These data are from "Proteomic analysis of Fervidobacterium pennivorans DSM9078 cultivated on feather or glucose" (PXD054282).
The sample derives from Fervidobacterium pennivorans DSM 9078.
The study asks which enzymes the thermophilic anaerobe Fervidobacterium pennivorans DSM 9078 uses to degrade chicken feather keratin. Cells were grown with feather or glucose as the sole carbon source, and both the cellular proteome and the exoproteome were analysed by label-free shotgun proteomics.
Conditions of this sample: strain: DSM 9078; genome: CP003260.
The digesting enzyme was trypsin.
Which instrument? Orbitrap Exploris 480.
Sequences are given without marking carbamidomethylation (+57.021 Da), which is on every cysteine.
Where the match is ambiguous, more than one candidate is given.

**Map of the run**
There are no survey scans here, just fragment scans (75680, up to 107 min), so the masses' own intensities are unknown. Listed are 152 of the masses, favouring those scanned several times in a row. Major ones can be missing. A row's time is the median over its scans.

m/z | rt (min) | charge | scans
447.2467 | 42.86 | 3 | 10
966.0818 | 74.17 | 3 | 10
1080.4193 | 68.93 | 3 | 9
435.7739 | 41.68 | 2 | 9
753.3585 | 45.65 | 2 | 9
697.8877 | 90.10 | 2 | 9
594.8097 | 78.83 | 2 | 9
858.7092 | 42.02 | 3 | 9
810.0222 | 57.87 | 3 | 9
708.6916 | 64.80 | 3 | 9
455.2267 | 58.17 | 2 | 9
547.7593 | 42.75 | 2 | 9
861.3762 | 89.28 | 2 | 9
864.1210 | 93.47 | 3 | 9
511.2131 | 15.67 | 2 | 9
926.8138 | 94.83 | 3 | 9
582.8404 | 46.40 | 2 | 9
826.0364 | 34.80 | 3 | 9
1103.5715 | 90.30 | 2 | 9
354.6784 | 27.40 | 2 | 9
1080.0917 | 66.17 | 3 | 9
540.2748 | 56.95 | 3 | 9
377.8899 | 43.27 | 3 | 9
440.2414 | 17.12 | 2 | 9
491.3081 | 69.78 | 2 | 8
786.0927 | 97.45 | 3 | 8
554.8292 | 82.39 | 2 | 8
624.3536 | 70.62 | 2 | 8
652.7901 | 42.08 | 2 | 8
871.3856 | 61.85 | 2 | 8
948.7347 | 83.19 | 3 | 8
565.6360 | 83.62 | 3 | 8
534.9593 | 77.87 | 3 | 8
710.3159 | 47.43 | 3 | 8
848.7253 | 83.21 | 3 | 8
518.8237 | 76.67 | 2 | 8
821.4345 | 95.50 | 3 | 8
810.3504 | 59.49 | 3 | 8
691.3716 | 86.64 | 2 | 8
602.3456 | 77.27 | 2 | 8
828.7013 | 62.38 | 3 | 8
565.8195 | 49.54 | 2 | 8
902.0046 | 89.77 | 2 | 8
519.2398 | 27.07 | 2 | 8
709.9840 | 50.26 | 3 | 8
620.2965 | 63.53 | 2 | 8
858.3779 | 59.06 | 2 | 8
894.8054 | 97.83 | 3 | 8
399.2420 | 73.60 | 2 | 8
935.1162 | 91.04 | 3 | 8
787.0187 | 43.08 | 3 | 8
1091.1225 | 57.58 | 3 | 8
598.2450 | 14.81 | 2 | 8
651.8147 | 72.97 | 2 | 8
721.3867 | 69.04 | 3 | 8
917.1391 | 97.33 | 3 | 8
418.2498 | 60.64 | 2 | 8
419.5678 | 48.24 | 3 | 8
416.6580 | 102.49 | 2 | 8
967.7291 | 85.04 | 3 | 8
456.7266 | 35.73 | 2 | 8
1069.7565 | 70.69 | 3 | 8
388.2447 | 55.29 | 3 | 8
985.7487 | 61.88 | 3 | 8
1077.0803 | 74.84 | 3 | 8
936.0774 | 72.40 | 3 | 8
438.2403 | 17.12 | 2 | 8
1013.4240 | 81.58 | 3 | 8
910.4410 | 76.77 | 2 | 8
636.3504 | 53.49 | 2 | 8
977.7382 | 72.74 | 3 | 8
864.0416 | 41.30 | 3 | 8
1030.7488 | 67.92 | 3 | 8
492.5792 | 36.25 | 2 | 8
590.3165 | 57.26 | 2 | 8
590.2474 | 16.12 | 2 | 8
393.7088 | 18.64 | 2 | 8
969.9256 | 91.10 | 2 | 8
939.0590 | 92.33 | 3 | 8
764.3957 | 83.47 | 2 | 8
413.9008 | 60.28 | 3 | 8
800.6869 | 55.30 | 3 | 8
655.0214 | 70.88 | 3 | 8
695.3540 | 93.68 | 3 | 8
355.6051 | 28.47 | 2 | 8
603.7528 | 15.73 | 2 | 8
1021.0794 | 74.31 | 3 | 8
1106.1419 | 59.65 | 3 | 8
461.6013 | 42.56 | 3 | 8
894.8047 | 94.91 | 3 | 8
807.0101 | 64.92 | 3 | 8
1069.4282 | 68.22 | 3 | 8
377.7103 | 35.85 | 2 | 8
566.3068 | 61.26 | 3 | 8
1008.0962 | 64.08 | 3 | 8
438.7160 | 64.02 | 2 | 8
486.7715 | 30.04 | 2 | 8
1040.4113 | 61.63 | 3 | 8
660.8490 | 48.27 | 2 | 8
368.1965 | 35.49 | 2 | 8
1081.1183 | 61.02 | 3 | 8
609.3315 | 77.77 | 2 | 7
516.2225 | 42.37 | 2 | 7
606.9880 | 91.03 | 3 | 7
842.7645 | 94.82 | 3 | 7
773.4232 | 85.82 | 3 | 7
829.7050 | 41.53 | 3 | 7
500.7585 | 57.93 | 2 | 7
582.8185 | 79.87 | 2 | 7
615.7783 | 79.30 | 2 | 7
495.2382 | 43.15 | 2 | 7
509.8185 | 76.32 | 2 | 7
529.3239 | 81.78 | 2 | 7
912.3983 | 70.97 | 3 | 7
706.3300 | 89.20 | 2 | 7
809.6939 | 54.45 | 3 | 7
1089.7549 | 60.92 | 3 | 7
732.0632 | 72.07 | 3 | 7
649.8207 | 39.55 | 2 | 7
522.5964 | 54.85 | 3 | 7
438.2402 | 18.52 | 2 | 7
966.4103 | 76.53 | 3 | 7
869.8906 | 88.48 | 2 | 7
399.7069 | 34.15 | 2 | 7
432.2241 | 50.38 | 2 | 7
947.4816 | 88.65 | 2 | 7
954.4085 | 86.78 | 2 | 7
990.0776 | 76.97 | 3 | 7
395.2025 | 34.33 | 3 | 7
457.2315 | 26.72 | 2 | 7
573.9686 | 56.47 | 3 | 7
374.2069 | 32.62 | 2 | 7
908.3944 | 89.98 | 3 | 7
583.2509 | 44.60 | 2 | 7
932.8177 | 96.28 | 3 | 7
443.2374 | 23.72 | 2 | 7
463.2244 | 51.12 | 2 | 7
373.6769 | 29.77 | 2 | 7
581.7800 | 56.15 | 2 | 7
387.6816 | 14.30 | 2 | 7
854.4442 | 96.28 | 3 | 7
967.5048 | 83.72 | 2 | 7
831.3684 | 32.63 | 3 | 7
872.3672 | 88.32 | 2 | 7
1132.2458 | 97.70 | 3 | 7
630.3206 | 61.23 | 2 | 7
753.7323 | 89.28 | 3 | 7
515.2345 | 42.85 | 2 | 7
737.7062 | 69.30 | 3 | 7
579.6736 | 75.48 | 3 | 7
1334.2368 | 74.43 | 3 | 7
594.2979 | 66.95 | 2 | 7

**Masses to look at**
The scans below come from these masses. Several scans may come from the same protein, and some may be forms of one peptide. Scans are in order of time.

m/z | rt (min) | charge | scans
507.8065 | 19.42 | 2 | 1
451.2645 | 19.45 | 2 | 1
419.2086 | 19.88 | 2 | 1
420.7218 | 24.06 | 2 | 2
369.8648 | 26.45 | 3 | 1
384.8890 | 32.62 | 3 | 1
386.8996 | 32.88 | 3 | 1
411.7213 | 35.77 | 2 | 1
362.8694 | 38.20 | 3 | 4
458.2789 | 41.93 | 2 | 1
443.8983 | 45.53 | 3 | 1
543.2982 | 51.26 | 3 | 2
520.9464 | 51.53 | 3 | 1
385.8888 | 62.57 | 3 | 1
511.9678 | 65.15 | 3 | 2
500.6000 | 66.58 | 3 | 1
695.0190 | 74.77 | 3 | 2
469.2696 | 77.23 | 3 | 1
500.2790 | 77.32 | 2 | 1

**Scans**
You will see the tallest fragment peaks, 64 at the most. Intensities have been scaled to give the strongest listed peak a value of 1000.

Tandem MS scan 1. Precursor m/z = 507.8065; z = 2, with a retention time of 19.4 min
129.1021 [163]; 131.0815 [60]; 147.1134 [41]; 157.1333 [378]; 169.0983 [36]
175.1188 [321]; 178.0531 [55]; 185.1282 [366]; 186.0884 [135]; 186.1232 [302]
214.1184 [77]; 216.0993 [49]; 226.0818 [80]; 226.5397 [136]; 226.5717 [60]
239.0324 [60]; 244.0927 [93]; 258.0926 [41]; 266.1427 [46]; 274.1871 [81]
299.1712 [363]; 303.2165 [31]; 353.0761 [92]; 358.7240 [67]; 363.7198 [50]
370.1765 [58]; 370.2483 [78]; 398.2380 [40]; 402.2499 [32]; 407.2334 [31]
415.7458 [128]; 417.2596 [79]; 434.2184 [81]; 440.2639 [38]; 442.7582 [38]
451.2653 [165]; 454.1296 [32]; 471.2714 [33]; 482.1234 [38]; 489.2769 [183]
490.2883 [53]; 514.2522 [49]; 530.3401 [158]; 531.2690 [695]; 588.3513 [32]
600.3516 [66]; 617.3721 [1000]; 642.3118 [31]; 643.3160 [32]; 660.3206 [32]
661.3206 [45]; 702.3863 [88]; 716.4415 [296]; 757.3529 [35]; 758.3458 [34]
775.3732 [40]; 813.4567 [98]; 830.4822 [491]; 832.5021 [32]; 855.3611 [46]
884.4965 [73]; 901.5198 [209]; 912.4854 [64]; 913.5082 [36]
Identified fragments:
mz,ion
147.1134,y1
303.2165,y2
417.2596,y3
530.3401,y4
617.3721,y5
716.4415,y6
358.7240,y6^2
830.4822,y7
415.7458,y7^2
901.5198,y8
451.2653,y8^2
185.1282,b2
299.1712,b3
398.2380,b4
129.1021,y1-H2O
600.3516,y5-NH3
813.4567,y7-NH3
407.2334,y7-NH3^2
884.4965,y8-NH3
157.1333,a2
186.0884,int AN
186.1232,int NV-CO
214.1184,int NV
ID: LANVSINRK
Match confidence: secure, 99%
Could also be: none
From: Large ribosomal subunit protein bL20 (rplT, H9UA49)

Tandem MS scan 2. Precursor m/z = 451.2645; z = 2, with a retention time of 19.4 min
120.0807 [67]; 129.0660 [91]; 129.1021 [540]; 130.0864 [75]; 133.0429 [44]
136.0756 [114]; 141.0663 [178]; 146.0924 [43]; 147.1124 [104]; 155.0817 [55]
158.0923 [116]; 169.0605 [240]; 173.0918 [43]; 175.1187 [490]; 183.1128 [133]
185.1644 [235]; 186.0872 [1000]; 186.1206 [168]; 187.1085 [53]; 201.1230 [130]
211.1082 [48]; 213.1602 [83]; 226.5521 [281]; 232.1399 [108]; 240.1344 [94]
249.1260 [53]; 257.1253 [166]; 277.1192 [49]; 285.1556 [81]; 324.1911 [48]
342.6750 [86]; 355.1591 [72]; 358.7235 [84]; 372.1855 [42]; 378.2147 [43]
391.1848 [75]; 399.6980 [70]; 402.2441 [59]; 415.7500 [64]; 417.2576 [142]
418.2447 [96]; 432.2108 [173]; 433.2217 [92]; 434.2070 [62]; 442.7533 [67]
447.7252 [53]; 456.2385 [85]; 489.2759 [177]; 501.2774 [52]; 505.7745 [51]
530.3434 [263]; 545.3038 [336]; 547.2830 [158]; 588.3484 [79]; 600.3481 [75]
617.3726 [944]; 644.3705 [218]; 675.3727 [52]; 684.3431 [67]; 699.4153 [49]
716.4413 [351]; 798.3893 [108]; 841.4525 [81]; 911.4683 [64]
Relative to scan 1, this peptide measures about 113.08 Da lighter. The peaks in common include that scan's y1, y3, y4, y5, y6, y6^2 and y7^2. Shifted by that mass: that scan's b3 to 186.0872 (b2 here), b4 to 285.1556 (b3 here).
Identified fragments:
mz,ion
147.1124,y1
417.2576,y3
530.3434,y4
617.3726,y5
716.4413,y6
358.7235,y6^2
415.7500,y7^2
186.0872,b2
285.1556,b3
372.1855,b4
378.2147,b7^2
129.1021,y1-H2O
130.0864,y1-NH3
600.3481,y5-NH3
699.4153,y6-NH3
169.0605,b2-NH3
355.1591,b4-NH3
158.0923,a2
442.7533,precursor-NH3^2
183.1128,int SI-H2O
187.1085,int VS
201.1230,int SI
ID: ANVSINRK
Match confidence: secure, 99%
Could also be: none
From: Large ribosomal subunit protein bL20 (rplT, H9UA49)

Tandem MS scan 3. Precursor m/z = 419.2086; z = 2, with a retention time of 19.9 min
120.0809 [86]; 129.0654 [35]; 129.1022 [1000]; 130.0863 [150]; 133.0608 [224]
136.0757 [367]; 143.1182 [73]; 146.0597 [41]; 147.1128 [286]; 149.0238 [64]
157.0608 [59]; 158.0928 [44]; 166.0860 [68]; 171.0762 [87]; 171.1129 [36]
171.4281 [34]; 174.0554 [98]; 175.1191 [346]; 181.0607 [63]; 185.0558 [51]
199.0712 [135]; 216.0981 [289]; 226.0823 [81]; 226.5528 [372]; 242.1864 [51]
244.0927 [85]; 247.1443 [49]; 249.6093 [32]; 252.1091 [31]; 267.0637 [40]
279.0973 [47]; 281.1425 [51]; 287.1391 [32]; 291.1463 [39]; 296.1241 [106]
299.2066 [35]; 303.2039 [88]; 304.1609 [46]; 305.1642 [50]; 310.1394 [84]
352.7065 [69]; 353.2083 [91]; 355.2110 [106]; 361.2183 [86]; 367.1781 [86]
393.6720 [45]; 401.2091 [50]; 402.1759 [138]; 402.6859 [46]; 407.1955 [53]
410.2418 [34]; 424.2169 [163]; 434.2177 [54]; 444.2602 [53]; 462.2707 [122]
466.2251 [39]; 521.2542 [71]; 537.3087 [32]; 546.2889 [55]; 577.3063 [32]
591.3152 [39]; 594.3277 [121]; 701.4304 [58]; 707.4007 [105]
Identified fragments:
mz,ion
133.0608,y1
296.1241,y2
424.2169,y3
537.3087,y4
594.3277,y5
244.0927,b2
279.0973,y2-NH3
407.1955,y3-NH3
577.3063,y5-NH3
226.0823,b2-H2O
216.0981,a2
299.2066,int GLK
462.2707,int GLKY
136.0757,Y immonium
ID: NEGLKYN
Match confidence: secure, 98%
Could also be: none
From: Large ribosomal subunit protein bL20 (rplT, H9UA49)

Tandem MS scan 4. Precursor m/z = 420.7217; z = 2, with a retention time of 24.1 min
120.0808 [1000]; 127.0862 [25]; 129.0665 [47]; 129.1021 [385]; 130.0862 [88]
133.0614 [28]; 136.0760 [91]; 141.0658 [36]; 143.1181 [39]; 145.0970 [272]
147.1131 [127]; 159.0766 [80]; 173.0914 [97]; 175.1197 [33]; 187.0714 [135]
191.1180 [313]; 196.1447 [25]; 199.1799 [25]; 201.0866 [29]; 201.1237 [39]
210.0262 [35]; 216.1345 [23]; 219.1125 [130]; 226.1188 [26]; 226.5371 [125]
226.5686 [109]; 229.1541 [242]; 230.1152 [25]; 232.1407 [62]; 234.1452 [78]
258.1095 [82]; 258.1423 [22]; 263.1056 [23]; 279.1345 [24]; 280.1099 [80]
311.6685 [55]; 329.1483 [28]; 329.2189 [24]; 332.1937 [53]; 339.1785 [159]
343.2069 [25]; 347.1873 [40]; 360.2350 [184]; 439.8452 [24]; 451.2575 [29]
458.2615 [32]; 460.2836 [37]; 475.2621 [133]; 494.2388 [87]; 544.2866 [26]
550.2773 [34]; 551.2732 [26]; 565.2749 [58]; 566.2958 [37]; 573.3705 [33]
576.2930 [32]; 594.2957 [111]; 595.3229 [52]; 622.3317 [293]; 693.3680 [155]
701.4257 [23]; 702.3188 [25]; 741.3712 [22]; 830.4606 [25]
Identified fragments:
mz,ion
147.1131,y1
360.2350,y3
475.2621,y4
622.3317,y5
311.6685,y5^2
693.3680,y6
347.1873,y6^2
219.1125,b2
129.1021,y1-H2O
130.0862,y1-NH3
343.2069,y3-NH3
191.1180,a2
120.0808,F immonium
ID: FAFDGRK
Match confidence: secure, 98%
Could also be: none
From: Large ribosomal subunit protein bL20 (rplT, H9UA49)

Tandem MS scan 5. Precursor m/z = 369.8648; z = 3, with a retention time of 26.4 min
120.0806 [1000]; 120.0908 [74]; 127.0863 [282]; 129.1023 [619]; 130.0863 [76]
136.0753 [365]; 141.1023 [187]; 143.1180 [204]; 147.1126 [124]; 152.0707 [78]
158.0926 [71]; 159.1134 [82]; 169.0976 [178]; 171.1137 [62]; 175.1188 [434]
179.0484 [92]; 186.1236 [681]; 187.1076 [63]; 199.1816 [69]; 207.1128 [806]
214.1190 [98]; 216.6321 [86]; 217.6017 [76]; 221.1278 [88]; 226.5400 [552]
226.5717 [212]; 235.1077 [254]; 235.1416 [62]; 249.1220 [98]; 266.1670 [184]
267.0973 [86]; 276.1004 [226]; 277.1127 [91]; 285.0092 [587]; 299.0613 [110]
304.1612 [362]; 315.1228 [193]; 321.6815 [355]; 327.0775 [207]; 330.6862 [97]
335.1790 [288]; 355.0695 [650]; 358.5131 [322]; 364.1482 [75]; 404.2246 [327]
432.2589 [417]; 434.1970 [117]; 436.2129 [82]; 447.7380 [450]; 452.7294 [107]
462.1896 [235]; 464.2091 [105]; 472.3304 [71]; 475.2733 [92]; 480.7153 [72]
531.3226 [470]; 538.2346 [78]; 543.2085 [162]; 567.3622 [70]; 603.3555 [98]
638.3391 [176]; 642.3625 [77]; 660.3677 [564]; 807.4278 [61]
Identified fragments:
mz,ion
175.1188,y1
304.1612,y2
432.2589,y3
216.6321,y3^2
531.3226,y4
266.1670,y4^2
660.3677,y5
330.6862,y5^2
807.4278,y6
404.2246,y6^2
447.7380,y7^2
214.1190,b2
158.0926,y1-NH3
642.3625,y5-H2O
321.6815,y5-H2O^2
186.1236,a2
364.1482,int SFE
120.0806,F immonium
ID: NVSFEVKER
Match confidence: secure, 99%
Could also be: none
From: ATPase component of various ABC-type transport systems with duplicated ATPase domain (Ferpe_0405, H9UAK2)

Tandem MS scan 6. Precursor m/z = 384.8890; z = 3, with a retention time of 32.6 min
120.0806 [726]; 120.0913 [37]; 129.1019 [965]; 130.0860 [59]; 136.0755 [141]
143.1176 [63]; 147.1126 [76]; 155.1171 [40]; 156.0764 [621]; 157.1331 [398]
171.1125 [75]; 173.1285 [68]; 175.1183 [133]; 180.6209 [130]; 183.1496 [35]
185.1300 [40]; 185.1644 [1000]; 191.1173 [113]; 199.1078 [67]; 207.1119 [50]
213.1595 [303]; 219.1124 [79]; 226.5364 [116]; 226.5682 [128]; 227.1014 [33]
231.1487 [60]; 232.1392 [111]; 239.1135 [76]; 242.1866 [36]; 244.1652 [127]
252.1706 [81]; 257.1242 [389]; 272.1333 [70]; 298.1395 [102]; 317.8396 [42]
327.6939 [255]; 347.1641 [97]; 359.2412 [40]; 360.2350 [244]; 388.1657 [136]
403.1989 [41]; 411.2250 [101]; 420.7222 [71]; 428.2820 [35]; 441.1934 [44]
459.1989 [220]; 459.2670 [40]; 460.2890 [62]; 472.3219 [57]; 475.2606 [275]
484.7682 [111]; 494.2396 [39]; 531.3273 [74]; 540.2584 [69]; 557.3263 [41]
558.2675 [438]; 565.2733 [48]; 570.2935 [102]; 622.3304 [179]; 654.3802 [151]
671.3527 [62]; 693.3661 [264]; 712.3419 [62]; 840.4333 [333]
Relative to scan 4, this peptide measures about 312.22 Da heavier. Shared peaks include scan 4's y1, y3, y4, y5 and y6. Shifted by that mass: that scan's b2 to 531.3273 (b5 here).
Identified fragments:
mz,ion
147.1126,y1
360.2350,y3
180.6209,y3^2
475.2606,y4
622.3304,y5
693.3661,y6
840.4333,y7
420.7222,y7^2
484.7682,y8^2
185.1300,b2
460.2890,b4
531.3273,b5
129.1019,y1-H2O
130.0860,y1-NH3
157.1331,a2
120.0806,F immonium
ID: ALKFAFDGRK
Match confidence: secure, 99%
Could also be: none
From: Large ribosomal subunit protein bL20 (rplT, H9UA49)

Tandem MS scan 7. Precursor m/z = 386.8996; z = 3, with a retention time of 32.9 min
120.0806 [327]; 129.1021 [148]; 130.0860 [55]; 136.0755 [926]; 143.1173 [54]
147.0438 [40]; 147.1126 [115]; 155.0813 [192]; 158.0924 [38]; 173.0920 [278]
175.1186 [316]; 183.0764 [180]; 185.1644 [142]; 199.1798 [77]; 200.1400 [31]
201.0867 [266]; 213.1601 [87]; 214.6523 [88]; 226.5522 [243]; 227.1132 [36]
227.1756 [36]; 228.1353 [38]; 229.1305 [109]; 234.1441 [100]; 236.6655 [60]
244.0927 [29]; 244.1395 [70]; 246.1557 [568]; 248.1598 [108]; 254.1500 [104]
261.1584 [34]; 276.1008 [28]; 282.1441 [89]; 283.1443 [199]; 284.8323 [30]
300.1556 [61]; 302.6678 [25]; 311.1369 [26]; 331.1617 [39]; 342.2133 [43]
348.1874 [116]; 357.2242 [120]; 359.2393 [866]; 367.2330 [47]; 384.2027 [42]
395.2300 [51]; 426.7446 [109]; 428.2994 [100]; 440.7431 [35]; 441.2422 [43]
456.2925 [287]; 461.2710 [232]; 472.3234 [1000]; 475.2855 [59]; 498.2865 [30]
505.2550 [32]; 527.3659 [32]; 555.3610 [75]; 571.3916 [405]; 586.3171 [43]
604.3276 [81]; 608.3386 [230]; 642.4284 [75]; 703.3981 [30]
Identified fragments:
mz,ion
147.1126,y1
248.1598,y2
475.2855,y4
604.3276,y5
302.6678,y5^2
703.3981,y6
244.1395,b2
357.2242,b3
456.2925,b4
555.3610,b5
129.1021,y1-H2O
130.0860,y1-NH3
586.3171,y5-H2O
227.1132,b2-NH3
428.2994,a4
527.3659,a5
ID: SRLVVENLTK
Match confidence: probable, 90%
Could also be: none
From: ATPase component of various ABC-type transport systems with duplicated ATPase domain (Ferpe_0405, H9UAK2)
Another precursor seems to contribute: EAVLIAR (2+, m/z 386.24): y1 175.1186, b2 201.0867, y2 246.1557, b3 300.1556, y3 359.2393, y4 472.3234, y5 571.3916, y6 642.4284

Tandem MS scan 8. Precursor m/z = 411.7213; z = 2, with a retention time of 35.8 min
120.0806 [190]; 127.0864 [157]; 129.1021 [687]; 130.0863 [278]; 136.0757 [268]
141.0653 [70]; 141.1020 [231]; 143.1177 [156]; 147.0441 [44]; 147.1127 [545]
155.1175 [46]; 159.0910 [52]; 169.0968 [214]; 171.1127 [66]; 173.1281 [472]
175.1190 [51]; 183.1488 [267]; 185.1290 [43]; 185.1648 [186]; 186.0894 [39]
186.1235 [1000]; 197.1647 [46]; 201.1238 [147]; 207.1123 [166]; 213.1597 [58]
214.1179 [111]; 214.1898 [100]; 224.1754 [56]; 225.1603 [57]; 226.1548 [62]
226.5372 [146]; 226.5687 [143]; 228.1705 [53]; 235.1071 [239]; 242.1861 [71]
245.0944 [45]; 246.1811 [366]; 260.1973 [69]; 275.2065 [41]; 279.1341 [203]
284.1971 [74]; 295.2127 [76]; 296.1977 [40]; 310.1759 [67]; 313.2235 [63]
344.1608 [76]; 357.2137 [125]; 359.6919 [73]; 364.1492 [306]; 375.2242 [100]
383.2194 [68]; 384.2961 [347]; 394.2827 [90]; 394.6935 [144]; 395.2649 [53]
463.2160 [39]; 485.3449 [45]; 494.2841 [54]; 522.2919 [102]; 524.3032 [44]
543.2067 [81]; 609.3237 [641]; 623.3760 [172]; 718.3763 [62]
Against scan 5, the neutral mass is about 285.14 Da lighter. Recurring here: scan 5's b2. Moved by the same mass: scan 5's y3 to 147.1127 (y1 here), y4 to 246.1811 (y2 here), y5 to 375.2242 (y3 here), y6 to 522.2919 (y4 here).
Identified fragments:
mz,ion
147.1127,y1
246.1811,y2
375.2242,y3
522.2919,y4
609.3237,y5
214.1179,b2
129.1021,y1-H2O
130.0863,y1-NH3
228.1705,y2-H2O
357.2137,y3-H2O
186.1235,a2
364.1492,int SFE
463.2160,int VSFE
120.0806,F immonium
ID: NVSFEVK
Match confidence: probable, 85%
Could also be: none of these - outside chance, 15%
From: ATPase component of various ABC-type transport systems with duplicated ATPase domain (Ferpe_0405, H9UAK2)

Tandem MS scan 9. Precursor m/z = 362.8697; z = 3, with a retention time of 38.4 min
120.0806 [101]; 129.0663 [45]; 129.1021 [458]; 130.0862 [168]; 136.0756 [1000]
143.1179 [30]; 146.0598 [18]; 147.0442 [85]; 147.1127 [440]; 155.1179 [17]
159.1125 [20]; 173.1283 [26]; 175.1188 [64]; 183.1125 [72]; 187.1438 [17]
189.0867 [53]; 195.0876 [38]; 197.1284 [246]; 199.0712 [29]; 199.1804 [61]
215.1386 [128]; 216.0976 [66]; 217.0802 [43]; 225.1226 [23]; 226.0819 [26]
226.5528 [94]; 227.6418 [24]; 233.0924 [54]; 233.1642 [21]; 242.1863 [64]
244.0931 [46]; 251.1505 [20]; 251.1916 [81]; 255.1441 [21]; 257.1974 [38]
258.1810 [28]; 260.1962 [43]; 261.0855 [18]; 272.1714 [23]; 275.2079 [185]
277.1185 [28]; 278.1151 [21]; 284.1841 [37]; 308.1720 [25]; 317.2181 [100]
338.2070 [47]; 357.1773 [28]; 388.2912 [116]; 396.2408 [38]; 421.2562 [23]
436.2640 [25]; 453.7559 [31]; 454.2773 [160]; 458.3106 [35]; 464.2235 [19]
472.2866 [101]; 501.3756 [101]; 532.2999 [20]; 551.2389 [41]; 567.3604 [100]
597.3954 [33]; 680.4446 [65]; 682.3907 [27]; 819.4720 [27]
Identified fragments:
mz,ion
147.1127,y1
260.1962,y2
317.2181,y3
159.1125,y3^2
454.2773,y4
227.6418,y4^2
567.3604,y5
284.1841,y5^2
680.4446,y6
278.1151,b2
129.1021,y1-H2O
130.0862,y1-NH3
242.1863,y2-H2O
436.2640,y4-H2O
396.2408,y7-H2O^2
453.7559,y8-NH3^2
261.0855,b2-NH3
195.0876,int HG
216.0976,int NE-CO
226.0819,int NE-H2O
244.0931,int NE
251.1505,int IH
308.1720,int IHG
357.1773,int NEL
421.2562,int LIHG
136.0756,Y immonium
ID: YNELIHGLK
Match confidence: secure, 99%
Could also be: none
From: Large ribosomal subunit protein bL20 (rplT, H9UA49)

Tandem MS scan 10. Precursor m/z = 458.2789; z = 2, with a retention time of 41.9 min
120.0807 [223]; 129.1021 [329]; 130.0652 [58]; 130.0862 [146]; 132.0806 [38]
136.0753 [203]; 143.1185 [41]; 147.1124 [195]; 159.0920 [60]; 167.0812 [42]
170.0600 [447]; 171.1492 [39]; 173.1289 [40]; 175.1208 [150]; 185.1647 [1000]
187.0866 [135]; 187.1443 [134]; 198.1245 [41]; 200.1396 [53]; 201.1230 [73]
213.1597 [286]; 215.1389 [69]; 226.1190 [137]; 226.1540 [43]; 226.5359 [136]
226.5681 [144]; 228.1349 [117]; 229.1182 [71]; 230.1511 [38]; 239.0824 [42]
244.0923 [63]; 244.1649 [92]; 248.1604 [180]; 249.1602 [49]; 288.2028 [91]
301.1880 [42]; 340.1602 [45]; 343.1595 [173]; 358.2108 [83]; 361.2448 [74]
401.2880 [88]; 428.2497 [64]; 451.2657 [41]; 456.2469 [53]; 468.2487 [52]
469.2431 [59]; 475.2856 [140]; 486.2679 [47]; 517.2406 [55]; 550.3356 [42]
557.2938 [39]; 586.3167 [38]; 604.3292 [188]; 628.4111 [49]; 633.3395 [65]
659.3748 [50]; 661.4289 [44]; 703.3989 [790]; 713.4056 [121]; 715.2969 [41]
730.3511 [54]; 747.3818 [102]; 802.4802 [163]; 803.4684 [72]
Compared with scan 7, this peptide measures about 243.13 Da lighter. Shared peaks include that scan's y1, y2, y4, y5 and y6. Moved by the same mass: that scan's b4 to 213.1597 (b2 here).
Identified fragments:
mz,ion
147.1124,y1
248.1604,y2
361.2448,y3
475.2856,y4
604.3292,y5
703.3989,y6
213.1597,b2
129.1021,y1-H2O
130.0862,y1-NH3
230.1511,y2-H2O
586.3167,y5-H2O
185.1647,a2
187.1443,int LT-CO
200.1396,int NL-CO
201.1230,int VE-CO
215.1389,int LT
228.1349,int NL
229.1182,int VE
244.0923,int EN
343.1595,int VEN
456.2469,int VENL
ID: LVVENLTK
Match confidence: secure, 99%
Could also be: none
From: ATPase component of various ABC-type transport systems with duplicated ATPase domain (Ferpe_0405, H9UAK2)

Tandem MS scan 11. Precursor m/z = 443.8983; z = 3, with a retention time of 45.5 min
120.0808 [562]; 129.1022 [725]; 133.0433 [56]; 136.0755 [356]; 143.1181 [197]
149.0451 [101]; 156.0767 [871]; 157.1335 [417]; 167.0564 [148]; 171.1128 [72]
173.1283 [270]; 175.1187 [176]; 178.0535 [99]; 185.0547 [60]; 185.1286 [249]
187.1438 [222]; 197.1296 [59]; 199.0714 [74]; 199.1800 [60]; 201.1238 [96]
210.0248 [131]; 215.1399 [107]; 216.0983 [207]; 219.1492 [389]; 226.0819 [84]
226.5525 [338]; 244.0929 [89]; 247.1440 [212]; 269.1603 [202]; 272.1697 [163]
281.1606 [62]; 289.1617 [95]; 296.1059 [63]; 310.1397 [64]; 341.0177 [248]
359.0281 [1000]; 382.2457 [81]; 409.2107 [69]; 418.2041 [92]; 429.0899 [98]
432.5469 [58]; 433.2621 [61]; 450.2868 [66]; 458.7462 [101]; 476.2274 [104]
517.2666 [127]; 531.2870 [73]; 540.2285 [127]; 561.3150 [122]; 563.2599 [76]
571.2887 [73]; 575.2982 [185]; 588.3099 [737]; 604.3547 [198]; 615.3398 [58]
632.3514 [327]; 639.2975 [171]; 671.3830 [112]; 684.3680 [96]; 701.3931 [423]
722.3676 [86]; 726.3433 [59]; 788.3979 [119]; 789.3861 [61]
Identified fragments:
mz,ion
156.0767,y1
269.1603,y2
382.2457,y3
788.3979,y6
458.7462,y7^2
244.0929,b2
247.1440,y4-H2O^2
226.0819,b2-H2O
216.0983,a2
136.0755,Y immonium
ID: NEGLKYNELIH
Match confidence: secure, 99%
Could also be: none
From: Large ribosomal subunit protein bL20 (rplT, H9UA49)

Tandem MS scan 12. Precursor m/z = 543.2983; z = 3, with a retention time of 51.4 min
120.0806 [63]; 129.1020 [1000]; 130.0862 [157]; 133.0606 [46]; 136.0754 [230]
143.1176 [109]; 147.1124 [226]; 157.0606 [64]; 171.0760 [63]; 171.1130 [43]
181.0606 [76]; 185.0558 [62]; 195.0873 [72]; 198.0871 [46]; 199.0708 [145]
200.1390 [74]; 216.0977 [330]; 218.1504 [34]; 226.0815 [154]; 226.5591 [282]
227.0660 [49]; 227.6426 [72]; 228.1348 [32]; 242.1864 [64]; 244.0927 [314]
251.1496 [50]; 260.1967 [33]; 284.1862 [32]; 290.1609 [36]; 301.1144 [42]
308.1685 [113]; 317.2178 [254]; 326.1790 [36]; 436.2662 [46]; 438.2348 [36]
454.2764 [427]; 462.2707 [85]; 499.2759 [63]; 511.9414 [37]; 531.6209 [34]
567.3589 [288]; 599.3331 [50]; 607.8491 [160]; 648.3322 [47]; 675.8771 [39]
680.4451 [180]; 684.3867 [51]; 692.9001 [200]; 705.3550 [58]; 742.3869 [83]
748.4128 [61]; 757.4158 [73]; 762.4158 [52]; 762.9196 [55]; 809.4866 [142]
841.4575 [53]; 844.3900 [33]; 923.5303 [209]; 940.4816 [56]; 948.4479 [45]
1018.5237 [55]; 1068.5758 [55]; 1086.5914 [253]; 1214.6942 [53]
Relative to scan 11, this peptide measures about 298.20 Da heavier. The peaks in common include scan 11's b2. Moved by the same mass, divided by the ion's charge: scan 11's y1 to 454.2764 (y4 here), y2 to 567.3589 (y5 here), y3 to 680.4451 (y6 here), y6 to 1086.5914 (y9 here), y7^2 to 607.8491 (y10^2 here).
Identified fragments:
mz,ion
147.1124,y1
260.1967,y2
317.2178,y3
454.2764,y4
227.6426,y4^2
567.3589,y5
284.1862,y5^2
680.4451,y6
809.4866,y7
923.5303,y8
462.2707,y8^2
1086.5914,y9
1214.6942,y10
607.8491,y10^2
692.9001,y12^2
757.4158,y13^2
244.0927,b2
301.1144,b3
705.3550,b6
948.4479,b8
129.1020,y1-H2O
130.0862,y1-NH3
242.1864,y2-H2O
436.2662,y4-H2O
1068.5758,y9-H2O
599.3331,y10-NH3^2
684.3867,y12-NH3^2
748.4128,y13-H2O^2
226.0815,b2-H2O
227.0660,b2-NH3
216.0977,a2
143.1176,int GL-CO
171.1130,int GL
195.0873,int HG
251.1496,int IH
136.0754,Y immonium
ID: NEGLKYNELIHGLK
Match confidence: secure, 99%
Could also be: none
From: Large ribosomal subunit protein bL20 (rplT, H9UA49)

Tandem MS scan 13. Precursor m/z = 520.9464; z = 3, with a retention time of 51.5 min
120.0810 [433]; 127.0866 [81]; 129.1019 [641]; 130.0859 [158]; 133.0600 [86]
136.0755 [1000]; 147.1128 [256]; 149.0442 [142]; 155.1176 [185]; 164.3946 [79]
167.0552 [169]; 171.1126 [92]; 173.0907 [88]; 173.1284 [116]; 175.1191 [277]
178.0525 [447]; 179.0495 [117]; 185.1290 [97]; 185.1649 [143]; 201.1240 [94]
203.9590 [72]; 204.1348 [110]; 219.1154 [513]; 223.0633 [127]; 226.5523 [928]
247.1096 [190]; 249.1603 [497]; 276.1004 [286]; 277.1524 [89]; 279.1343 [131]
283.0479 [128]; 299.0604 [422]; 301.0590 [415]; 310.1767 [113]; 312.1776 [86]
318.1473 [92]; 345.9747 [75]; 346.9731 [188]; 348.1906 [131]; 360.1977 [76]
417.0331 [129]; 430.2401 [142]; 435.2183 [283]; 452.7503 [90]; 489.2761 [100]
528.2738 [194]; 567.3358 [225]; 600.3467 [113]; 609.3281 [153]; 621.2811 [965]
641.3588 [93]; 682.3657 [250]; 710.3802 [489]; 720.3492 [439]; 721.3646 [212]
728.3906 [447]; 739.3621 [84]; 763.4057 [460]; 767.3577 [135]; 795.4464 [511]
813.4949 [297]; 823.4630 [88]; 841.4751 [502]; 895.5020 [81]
Identified fragments:
mz,ion
147.1128,y1
204.1348,y2
348.1906,y4
435.2183,y5
621.2811,y7
720.3492,y8
528.2738,b4
641.3588,b5
728.3906,b6
841.4751,b7
129.1019,y1-H2O
130.0859,y1-NH3
312.1776,b5-H2O^2
710.3802,b6-H2O
823.4630,b7-H2O
ID: EREILSLVGESGSGK
Match confidence: secure, 99%
Could also be: none
From: ATPase component of various ABC-type transport systems with duplicated ATPase domain (Ferpe_0405, H9UAK2)

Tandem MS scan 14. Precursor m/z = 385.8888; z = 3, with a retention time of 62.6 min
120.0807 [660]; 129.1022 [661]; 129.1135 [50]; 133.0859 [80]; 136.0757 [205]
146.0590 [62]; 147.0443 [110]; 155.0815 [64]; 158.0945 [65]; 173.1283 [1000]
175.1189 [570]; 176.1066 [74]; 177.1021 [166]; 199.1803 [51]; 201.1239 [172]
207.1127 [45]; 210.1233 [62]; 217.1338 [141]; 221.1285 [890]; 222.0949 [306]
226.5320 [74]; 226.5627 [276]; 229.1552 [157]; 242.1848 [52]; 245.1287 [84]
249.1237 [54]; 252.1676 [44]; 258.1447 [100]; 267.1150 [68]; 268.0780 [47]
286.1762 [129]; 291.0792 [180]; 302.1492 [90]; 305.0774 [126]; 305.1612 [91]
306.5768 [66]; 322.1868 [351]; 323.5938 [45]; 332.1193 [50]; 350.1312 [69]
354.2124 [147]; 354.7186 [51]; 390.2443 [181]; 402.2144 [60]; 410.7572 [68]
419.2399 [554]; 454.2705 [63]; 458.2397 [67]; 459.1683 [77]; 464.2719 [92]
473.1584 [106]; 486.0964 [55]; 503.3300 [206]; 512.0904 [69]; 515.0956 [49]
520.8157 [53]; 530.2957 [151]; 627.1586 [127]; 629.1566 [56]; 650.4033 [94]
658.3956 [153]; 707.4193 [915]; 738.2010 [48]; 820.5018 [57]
Identified fragments:
mz,ion
175.1189,y1
390.2443,y3
503.3300,y4
252.1676,y4^2
650.4033,y5
707.4193,y6
354.2124,y6^2
820.5018,y7
410.7572,y7^2
454.2705,y8^2
249.1237,b2
158.0945,y1-NH3
221.1285,a2
258.1447,int SIG
120.0807,F immonium
129.1135,R immonium
ID: TFSIGFLSKR
Match confidence: secure, 99%
Could also be: none
From: ATPase component of various ABC-type transport systems with duplicated ATPase domain (Ferpe_0405, H9UAK2)

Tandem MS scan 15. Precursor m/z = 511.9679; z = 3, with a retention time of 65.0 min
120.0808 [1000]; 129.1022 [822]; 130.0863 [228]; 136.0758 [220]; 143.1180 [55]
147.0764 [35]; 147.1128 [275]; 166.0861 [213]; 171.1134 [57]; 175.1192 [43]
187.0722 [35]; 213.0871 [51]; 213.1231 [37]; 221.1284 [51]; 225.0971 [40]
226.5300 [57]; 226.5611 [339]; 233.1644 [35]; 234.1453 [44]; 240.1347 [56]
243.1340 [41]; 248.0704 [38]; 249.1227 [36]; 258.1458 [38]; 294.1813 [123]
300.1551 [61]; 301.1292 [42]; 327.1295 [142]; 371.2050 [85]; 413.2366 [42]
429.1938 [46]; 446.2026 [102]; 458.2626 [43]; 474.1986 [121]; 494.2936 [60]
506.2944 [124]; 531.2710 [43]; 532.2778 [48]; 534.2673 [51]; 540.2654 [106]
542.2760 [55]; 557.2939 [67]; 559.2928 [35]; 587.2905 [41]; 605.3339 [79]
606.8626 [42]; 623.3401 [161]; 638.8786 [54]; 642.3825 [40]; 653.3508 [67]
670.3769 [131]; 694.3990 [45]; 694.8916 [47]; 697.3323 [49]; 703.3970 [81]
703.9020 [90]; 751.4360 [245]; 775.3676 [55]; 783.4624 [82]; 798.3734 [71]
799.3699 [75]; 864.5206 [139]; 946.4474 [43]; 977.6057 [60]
Identified fragments:
mz,ion
147.1128,y1
294.1813,y2
494.2936,y4
623.3401,y5
751.4360,y6
864.5206,y7
977.6057,y8
638.8786,y11^2
703.3970,y12^2
258.1458,b2
557.2939,b5
670.3769,b6
783.4624,b7
694.3990,b12^2
129.1022,y1-H2O
130.0863,y1-NH3
605.3339,y5-H2O
694.8916,y12-NH3^2
240.1347,b2-H2O
540.2654,b5-NH3
653.3508,b6-NH3
642.3825,a6
506.2944,precursor-NH3^3
143.1180,int GL-CO
171.1134,int GL
187.0722,int EG
243.1340,int LE
300.1551,int EGL
413.2366,int GLEI
458.2626,int IKES
120.0808,F immonium
703.9020,y12^2 isotope
ID: KEGLEIIKESLFK
Match confidence: secure, 99%
Could also be: none
From: ATPase component of various ABC-type transport systems with duplicated ATPase domain (Ferpe_0405, H9UAK2)

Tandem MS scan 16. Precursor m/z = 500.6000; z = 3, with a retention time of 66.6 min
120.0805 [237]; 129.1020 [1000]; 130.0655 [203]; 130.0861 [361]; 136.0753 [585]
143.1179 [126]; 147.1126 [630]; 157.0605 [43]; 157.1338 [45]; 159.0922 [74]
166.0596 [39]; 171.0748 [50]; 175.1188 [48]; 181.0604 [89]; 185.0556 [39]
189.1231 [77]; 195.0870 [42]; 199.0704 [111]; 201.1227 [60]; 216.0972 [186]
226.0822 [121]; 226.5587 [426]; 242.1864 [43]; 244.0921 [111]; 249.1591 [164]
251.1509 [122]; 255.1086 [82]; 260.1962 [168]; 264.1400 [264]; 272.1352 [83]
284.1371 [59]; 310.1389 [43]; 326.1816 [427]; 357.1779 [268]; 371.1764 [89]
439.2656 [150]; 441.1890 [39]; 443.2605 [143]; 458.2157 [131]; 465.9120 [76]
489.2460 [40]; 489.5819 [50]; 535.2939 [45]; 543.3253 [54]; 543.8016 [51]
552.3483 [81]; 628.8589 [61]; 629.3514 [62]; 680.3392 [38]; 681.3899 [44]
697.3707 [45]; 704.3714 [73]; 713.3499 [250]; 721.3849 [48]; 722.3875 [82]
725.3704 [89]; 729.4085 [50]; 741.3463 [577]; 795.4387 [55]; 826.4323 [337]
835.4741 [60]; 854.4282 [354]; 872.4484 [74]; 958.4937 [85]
Against scan 12, this peptide measures about 128.09 Da lighter. The peaks in common include that scan's b2. Moved by the same mass: that scan's y3 to 189.1231 (y2 here), y4 to 326.1816 (y3 here), y5 to 439.2656 (y4 here), y6 to 552.3483 (y5 here), y7 to 681.3899 (y6 here).
Identified fragments:
mz,ion
189.1231,y2
326.1816,y3
439.2656,y4
552.3483,y5
681.3899,y6
795.4387,y7
958.4937,y8
543.8016,y9^2
628.8589,y11^2
244.0921,b2
535.2939,y9-NH3^2
226.0822,b2-H2O
216.0972,a2
357.1779,int NEL
136.0753,Y immonium
ID: NEGLKYNELIHGL
Match confidence: secure, 99%
Could also be: none
From: Large ribosomal subunit protein bL20 (rplT, H9UA49)

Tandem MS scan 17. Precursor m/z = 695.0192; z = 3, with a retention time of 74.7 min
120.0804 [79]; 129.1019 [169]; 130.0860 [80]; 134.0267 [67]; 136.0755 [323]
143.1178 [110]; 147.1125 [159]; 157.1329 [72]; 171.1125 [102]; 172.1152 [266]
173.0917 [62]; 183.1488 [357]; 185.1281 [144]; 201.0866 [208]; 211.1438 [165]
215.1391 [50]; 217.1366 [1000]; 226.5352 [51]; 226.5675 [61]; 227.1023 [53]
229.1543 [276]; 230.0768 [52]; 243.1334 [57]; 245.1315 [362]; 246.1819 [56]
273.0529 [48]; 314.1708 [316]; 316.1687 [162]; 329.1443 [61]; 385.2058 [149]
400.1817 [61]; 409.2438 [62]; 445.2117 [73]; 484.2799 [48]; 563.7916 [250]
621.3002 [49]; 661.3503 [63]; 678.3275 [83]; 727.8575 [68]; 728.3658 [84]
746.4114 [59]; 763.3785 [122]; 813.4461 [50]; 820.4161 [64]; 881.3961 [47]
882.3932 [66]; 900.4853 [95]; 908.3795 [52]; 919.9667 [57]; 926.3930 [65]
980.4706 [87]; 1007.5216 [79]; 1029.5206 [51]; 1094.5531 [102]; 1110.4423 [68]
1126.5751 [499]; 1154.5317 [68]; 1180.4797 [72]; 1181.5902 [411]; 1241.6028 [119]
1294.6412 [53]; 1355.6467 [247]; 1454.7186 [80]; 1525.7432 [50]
Identified fragments:
mz,ion
147.1125,y1
246.1819,y2
409.2438,y3
813.4461,y6
900.4853,y7
1029.5206,y8
1126.5751,y9
563.7916,y9^2
1241.6028,y10
621.3002,y10^2
1355.6467,y11
678.3275,y11^2
1454.7186,y12
727.8575,y12^2
1525.7432,y13
763.3785,y13^2
919.9667,y16^2
245.1315,b2
316.1687,b3
445.2117,b4
129.1019,y1-H2O
130.0860,y1-NH3
229.1543,y2-NH3
217.1366,a2
143.1178,int AV-CO
157.1329,int LA-CO
171.1125,int AV
173.0917,int AE-CO
185.1281,int LA
201.0866,int AE
215.1391,int EL-CO
227.1023,int PE
230.0768,int ND
243.1334,int EL
314.1708,int LAE
329.1443,int VND
385.2058,int AELA
400.1817,int AVND
120.0804,F immonium
136.0755,Y immonium
728.3658,y12^2 isotope
ID: MLAELAVNDPESFKEYVK
Match confidence: secure, 99%
Could also be: none
From: Large ribosomal subunit protein bL20 (rplT, H9UA49)

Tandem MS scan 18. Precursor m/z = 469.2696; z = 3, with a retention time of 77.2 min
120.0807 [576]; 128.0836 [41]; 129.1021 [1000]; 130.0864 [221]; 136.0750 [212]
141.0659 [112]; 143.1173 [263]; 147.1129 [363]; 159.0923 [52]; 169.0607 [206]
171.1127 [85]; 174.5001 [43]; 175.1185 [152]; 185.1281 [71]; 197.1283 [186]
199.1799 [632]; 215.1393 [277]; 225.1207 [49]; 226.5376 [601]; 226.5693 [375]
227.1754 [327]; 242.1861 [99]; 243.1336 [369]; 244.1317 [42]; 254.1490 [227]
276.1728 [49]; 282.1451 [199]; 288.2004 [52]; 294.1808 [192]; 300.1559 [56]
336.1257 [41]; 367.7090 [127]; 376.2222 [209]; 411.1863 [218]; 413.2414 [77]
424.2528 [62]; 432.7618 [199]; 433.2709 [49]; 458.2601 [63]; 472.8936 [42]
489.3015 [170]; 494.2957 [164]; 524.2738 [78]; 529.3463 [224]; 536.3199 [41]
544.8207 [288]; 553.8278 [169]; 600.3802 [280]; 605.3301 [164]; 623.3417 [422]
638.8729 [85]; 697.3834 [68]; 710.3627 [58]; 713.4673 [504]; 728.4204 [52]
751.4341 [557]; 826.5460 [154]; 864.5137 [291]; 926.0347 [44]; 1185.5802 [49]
Against scan 15, this peptide measures about 128.09 Da lighter. Recurring here: that scan's y1, y2, y4, y5, y6, y7 and y11^2.
Identified fragments:
mz,ion
147.1129,y1
294.1808,y2
494.2957,y4
623.3417,y5
751.4341,y6
376.2222,y6^2
864.5137,y7
432.7618,y7^2
489.3015,y8^2
553.8278,y9^2
638.8729,y11^2
300.1559,b3
129.1021,y1-H2O
130.0864,y1-NH3
276.1728,y2-H2O
605.3301,y5-H2O
367.7090,y6-NH3^2
424.2528,y7-NH3^2
544.8207,y9-H2O^2
169.0607,b2-H2O
282.1451,b3-H2O
411.1863,b4-H2O
524.2738,b5-H2O
143.1173,int GL-CO
171.1127,int GL
199.1799,int II-CO
215.1393,int LE-CO
227.1754,int II
242.1861,int IK
243.1336,int LE
413.2414,int GLEI
458.2601,int IKES
120.0807,F immonium
ID: EGLEIIKESLFK
Match confidence: secure, 99%
Could also be: none
From: ATPase component of various ABC-type transport systems with duplicated ATPase domain (Ferpe_0405, H9UAK2)

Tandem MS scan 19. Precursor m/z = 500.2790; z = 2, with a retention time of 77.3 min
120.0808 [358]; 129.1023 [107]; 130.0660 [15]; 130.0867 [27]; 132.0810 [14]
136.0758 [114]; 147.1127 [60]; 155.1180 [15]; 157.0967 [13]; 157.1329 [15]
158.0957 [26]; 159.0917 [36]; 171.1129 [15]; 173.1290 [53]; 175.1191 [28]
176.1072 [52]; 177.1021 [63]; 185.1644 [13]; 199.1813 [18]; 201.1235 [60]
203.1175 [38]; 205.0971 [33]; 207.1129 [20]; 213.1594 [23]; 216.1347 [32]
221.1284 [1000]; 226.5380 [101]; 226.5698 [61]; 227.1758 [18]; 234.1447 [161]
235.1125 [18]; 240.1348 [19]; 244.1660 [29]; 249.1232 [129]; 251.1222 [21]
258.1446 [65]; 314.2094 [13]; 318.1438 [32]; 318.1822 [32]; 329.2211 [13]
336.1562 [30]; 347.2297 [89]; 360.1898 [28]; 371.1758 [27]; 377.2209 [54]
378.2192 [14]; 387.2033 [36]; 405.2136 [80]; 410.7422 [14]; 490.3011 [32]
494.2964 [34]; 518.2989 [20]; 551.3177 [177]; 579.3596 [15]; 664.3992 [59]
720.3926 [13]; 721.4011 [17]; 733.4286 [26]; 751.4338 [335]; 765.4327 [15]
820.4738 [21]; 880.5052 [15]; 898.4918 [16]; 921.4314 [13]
Compared with scan 14, the neutral mass is about 156.10 Da lighter. Shared peaks include scan 14's b2. Moved by the same mass: scan 14's y3 to 234.1447 (y2 here), y4 to 347.2297 (y3 here), y5 to 494.2964 (y4 here), y6 to 551.3177 (y5 here), y7 to 664.3992 (y6 here).
Identified fragments:
mz,ion
147.1127,y1
234.1447,y2
347.2297,y3
494.2964,y4
551.3177,y5
664.3992,y6
751.4338,y7
249.1232,b2
336.1562,b3
129.1023,y1-H2O
130.0867,y1-NH3
216.1347,y2-H2O
329.2211,y3-H2O
733.4286,y7-H2O
318.1438,b3-H2O
221.1284,a2
171.1129,int IG
173.1290,int SI-CO
177.1021,int GF-CO
201.1235,int SI
205.0971,int GF
240.1348,int SIG-H2O
258.1446,int SIG
318.1822,int IGF
405.2136,int FSIG
120.0808,F immonium
ID: TFSIGFLSK
Match confidence: secure, 99%
Could also be: none
From: ATPase component of various ABC-type transport systems with duplicated ATPase domain (Ferpe_0405, H9UAK2)

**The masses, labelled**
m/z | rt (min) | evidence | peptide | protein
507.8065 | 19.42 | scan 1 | LANVSINRK | rplT
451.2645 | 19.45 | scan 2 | ANVSINRK | rplT
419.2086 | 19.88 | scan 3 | NEGLKYN | rplT
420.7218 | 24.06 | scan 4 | FAFDGRK | rplT
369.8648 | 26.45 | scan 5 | NVSFEVKER | ATPase component of various ABC-type transport systems with duplicated ATPase domain (H9UAK2)
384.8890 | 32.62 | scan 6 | ALKFAFDGRK | rplT
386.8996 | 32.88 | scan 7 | SRLVVENLTK | ATPase component of various ABC-type transport systems with duplicated ATPase domain (H9UAK2)
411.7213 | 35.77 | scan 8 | NVSFEVK | ATPase component of various ABC-type transport systems with duplicated ATPase domain (H9UAK2)
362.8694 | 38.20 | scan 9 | YNELIHGLK | rplT
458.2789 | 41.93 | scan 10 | LVVENLTK | ATPase component of various ABC-type transport systems with duplicated ATPase domain (H9UAK2)
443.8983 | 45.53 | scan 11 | NEGLKYNELIH | rplT
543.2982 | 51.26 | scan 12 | NEGLKYNELIHGLK | rplT
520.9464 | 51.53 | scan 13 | EREILSLVGESGSGK | ATPase component of various ABC-type transport systems with duplicated ATPase domain (H9UAK2)
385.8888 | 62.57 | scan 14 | TFSIGFLSKR | ATPase component of various ABC-type transport systems with duplicated ATPase domain (H9UAK2)
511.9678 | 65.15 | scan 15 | KEGLEIIKESLFK | ATPase component of various ABC-type transport systems with duplicated ATPase domain (H9UAK2)
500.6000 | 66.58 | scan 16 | NEGLKYNELIHGL | rplT
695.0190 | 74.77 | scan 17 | MLAELAVNDPESFKEYVK | rplT
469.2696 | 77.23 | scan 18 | EGLEIIKESLFK | ATPase component of various ABC-type transport systems with duplicated ATPase domain (H9UAK2)
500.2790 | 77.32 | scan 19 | TFSIGFLSK | ATPase component of various ABC-type transport systems with duplicated ATPase domain (H9UAK2)

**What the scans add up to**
- Scans 1, 2, 3, 4, 6, 9, 11, 12, 16 and 17: 10 peptides of Large ribosomal subunit protein bL20 (rplT, H9UA49). These scans cover residues 41-50 and 70-110 of its 118 residues.
- Scans 5, 7, 8, 10, 13, 14, 15, 18 and 19: 9 peptides of ATPase component of various ABC-type transport systems with duplicated ATPase domain (Ferpe_0405, H9UAK2). These scans cover residues 12-31, 38-59 and 137-149 of its 278 residues.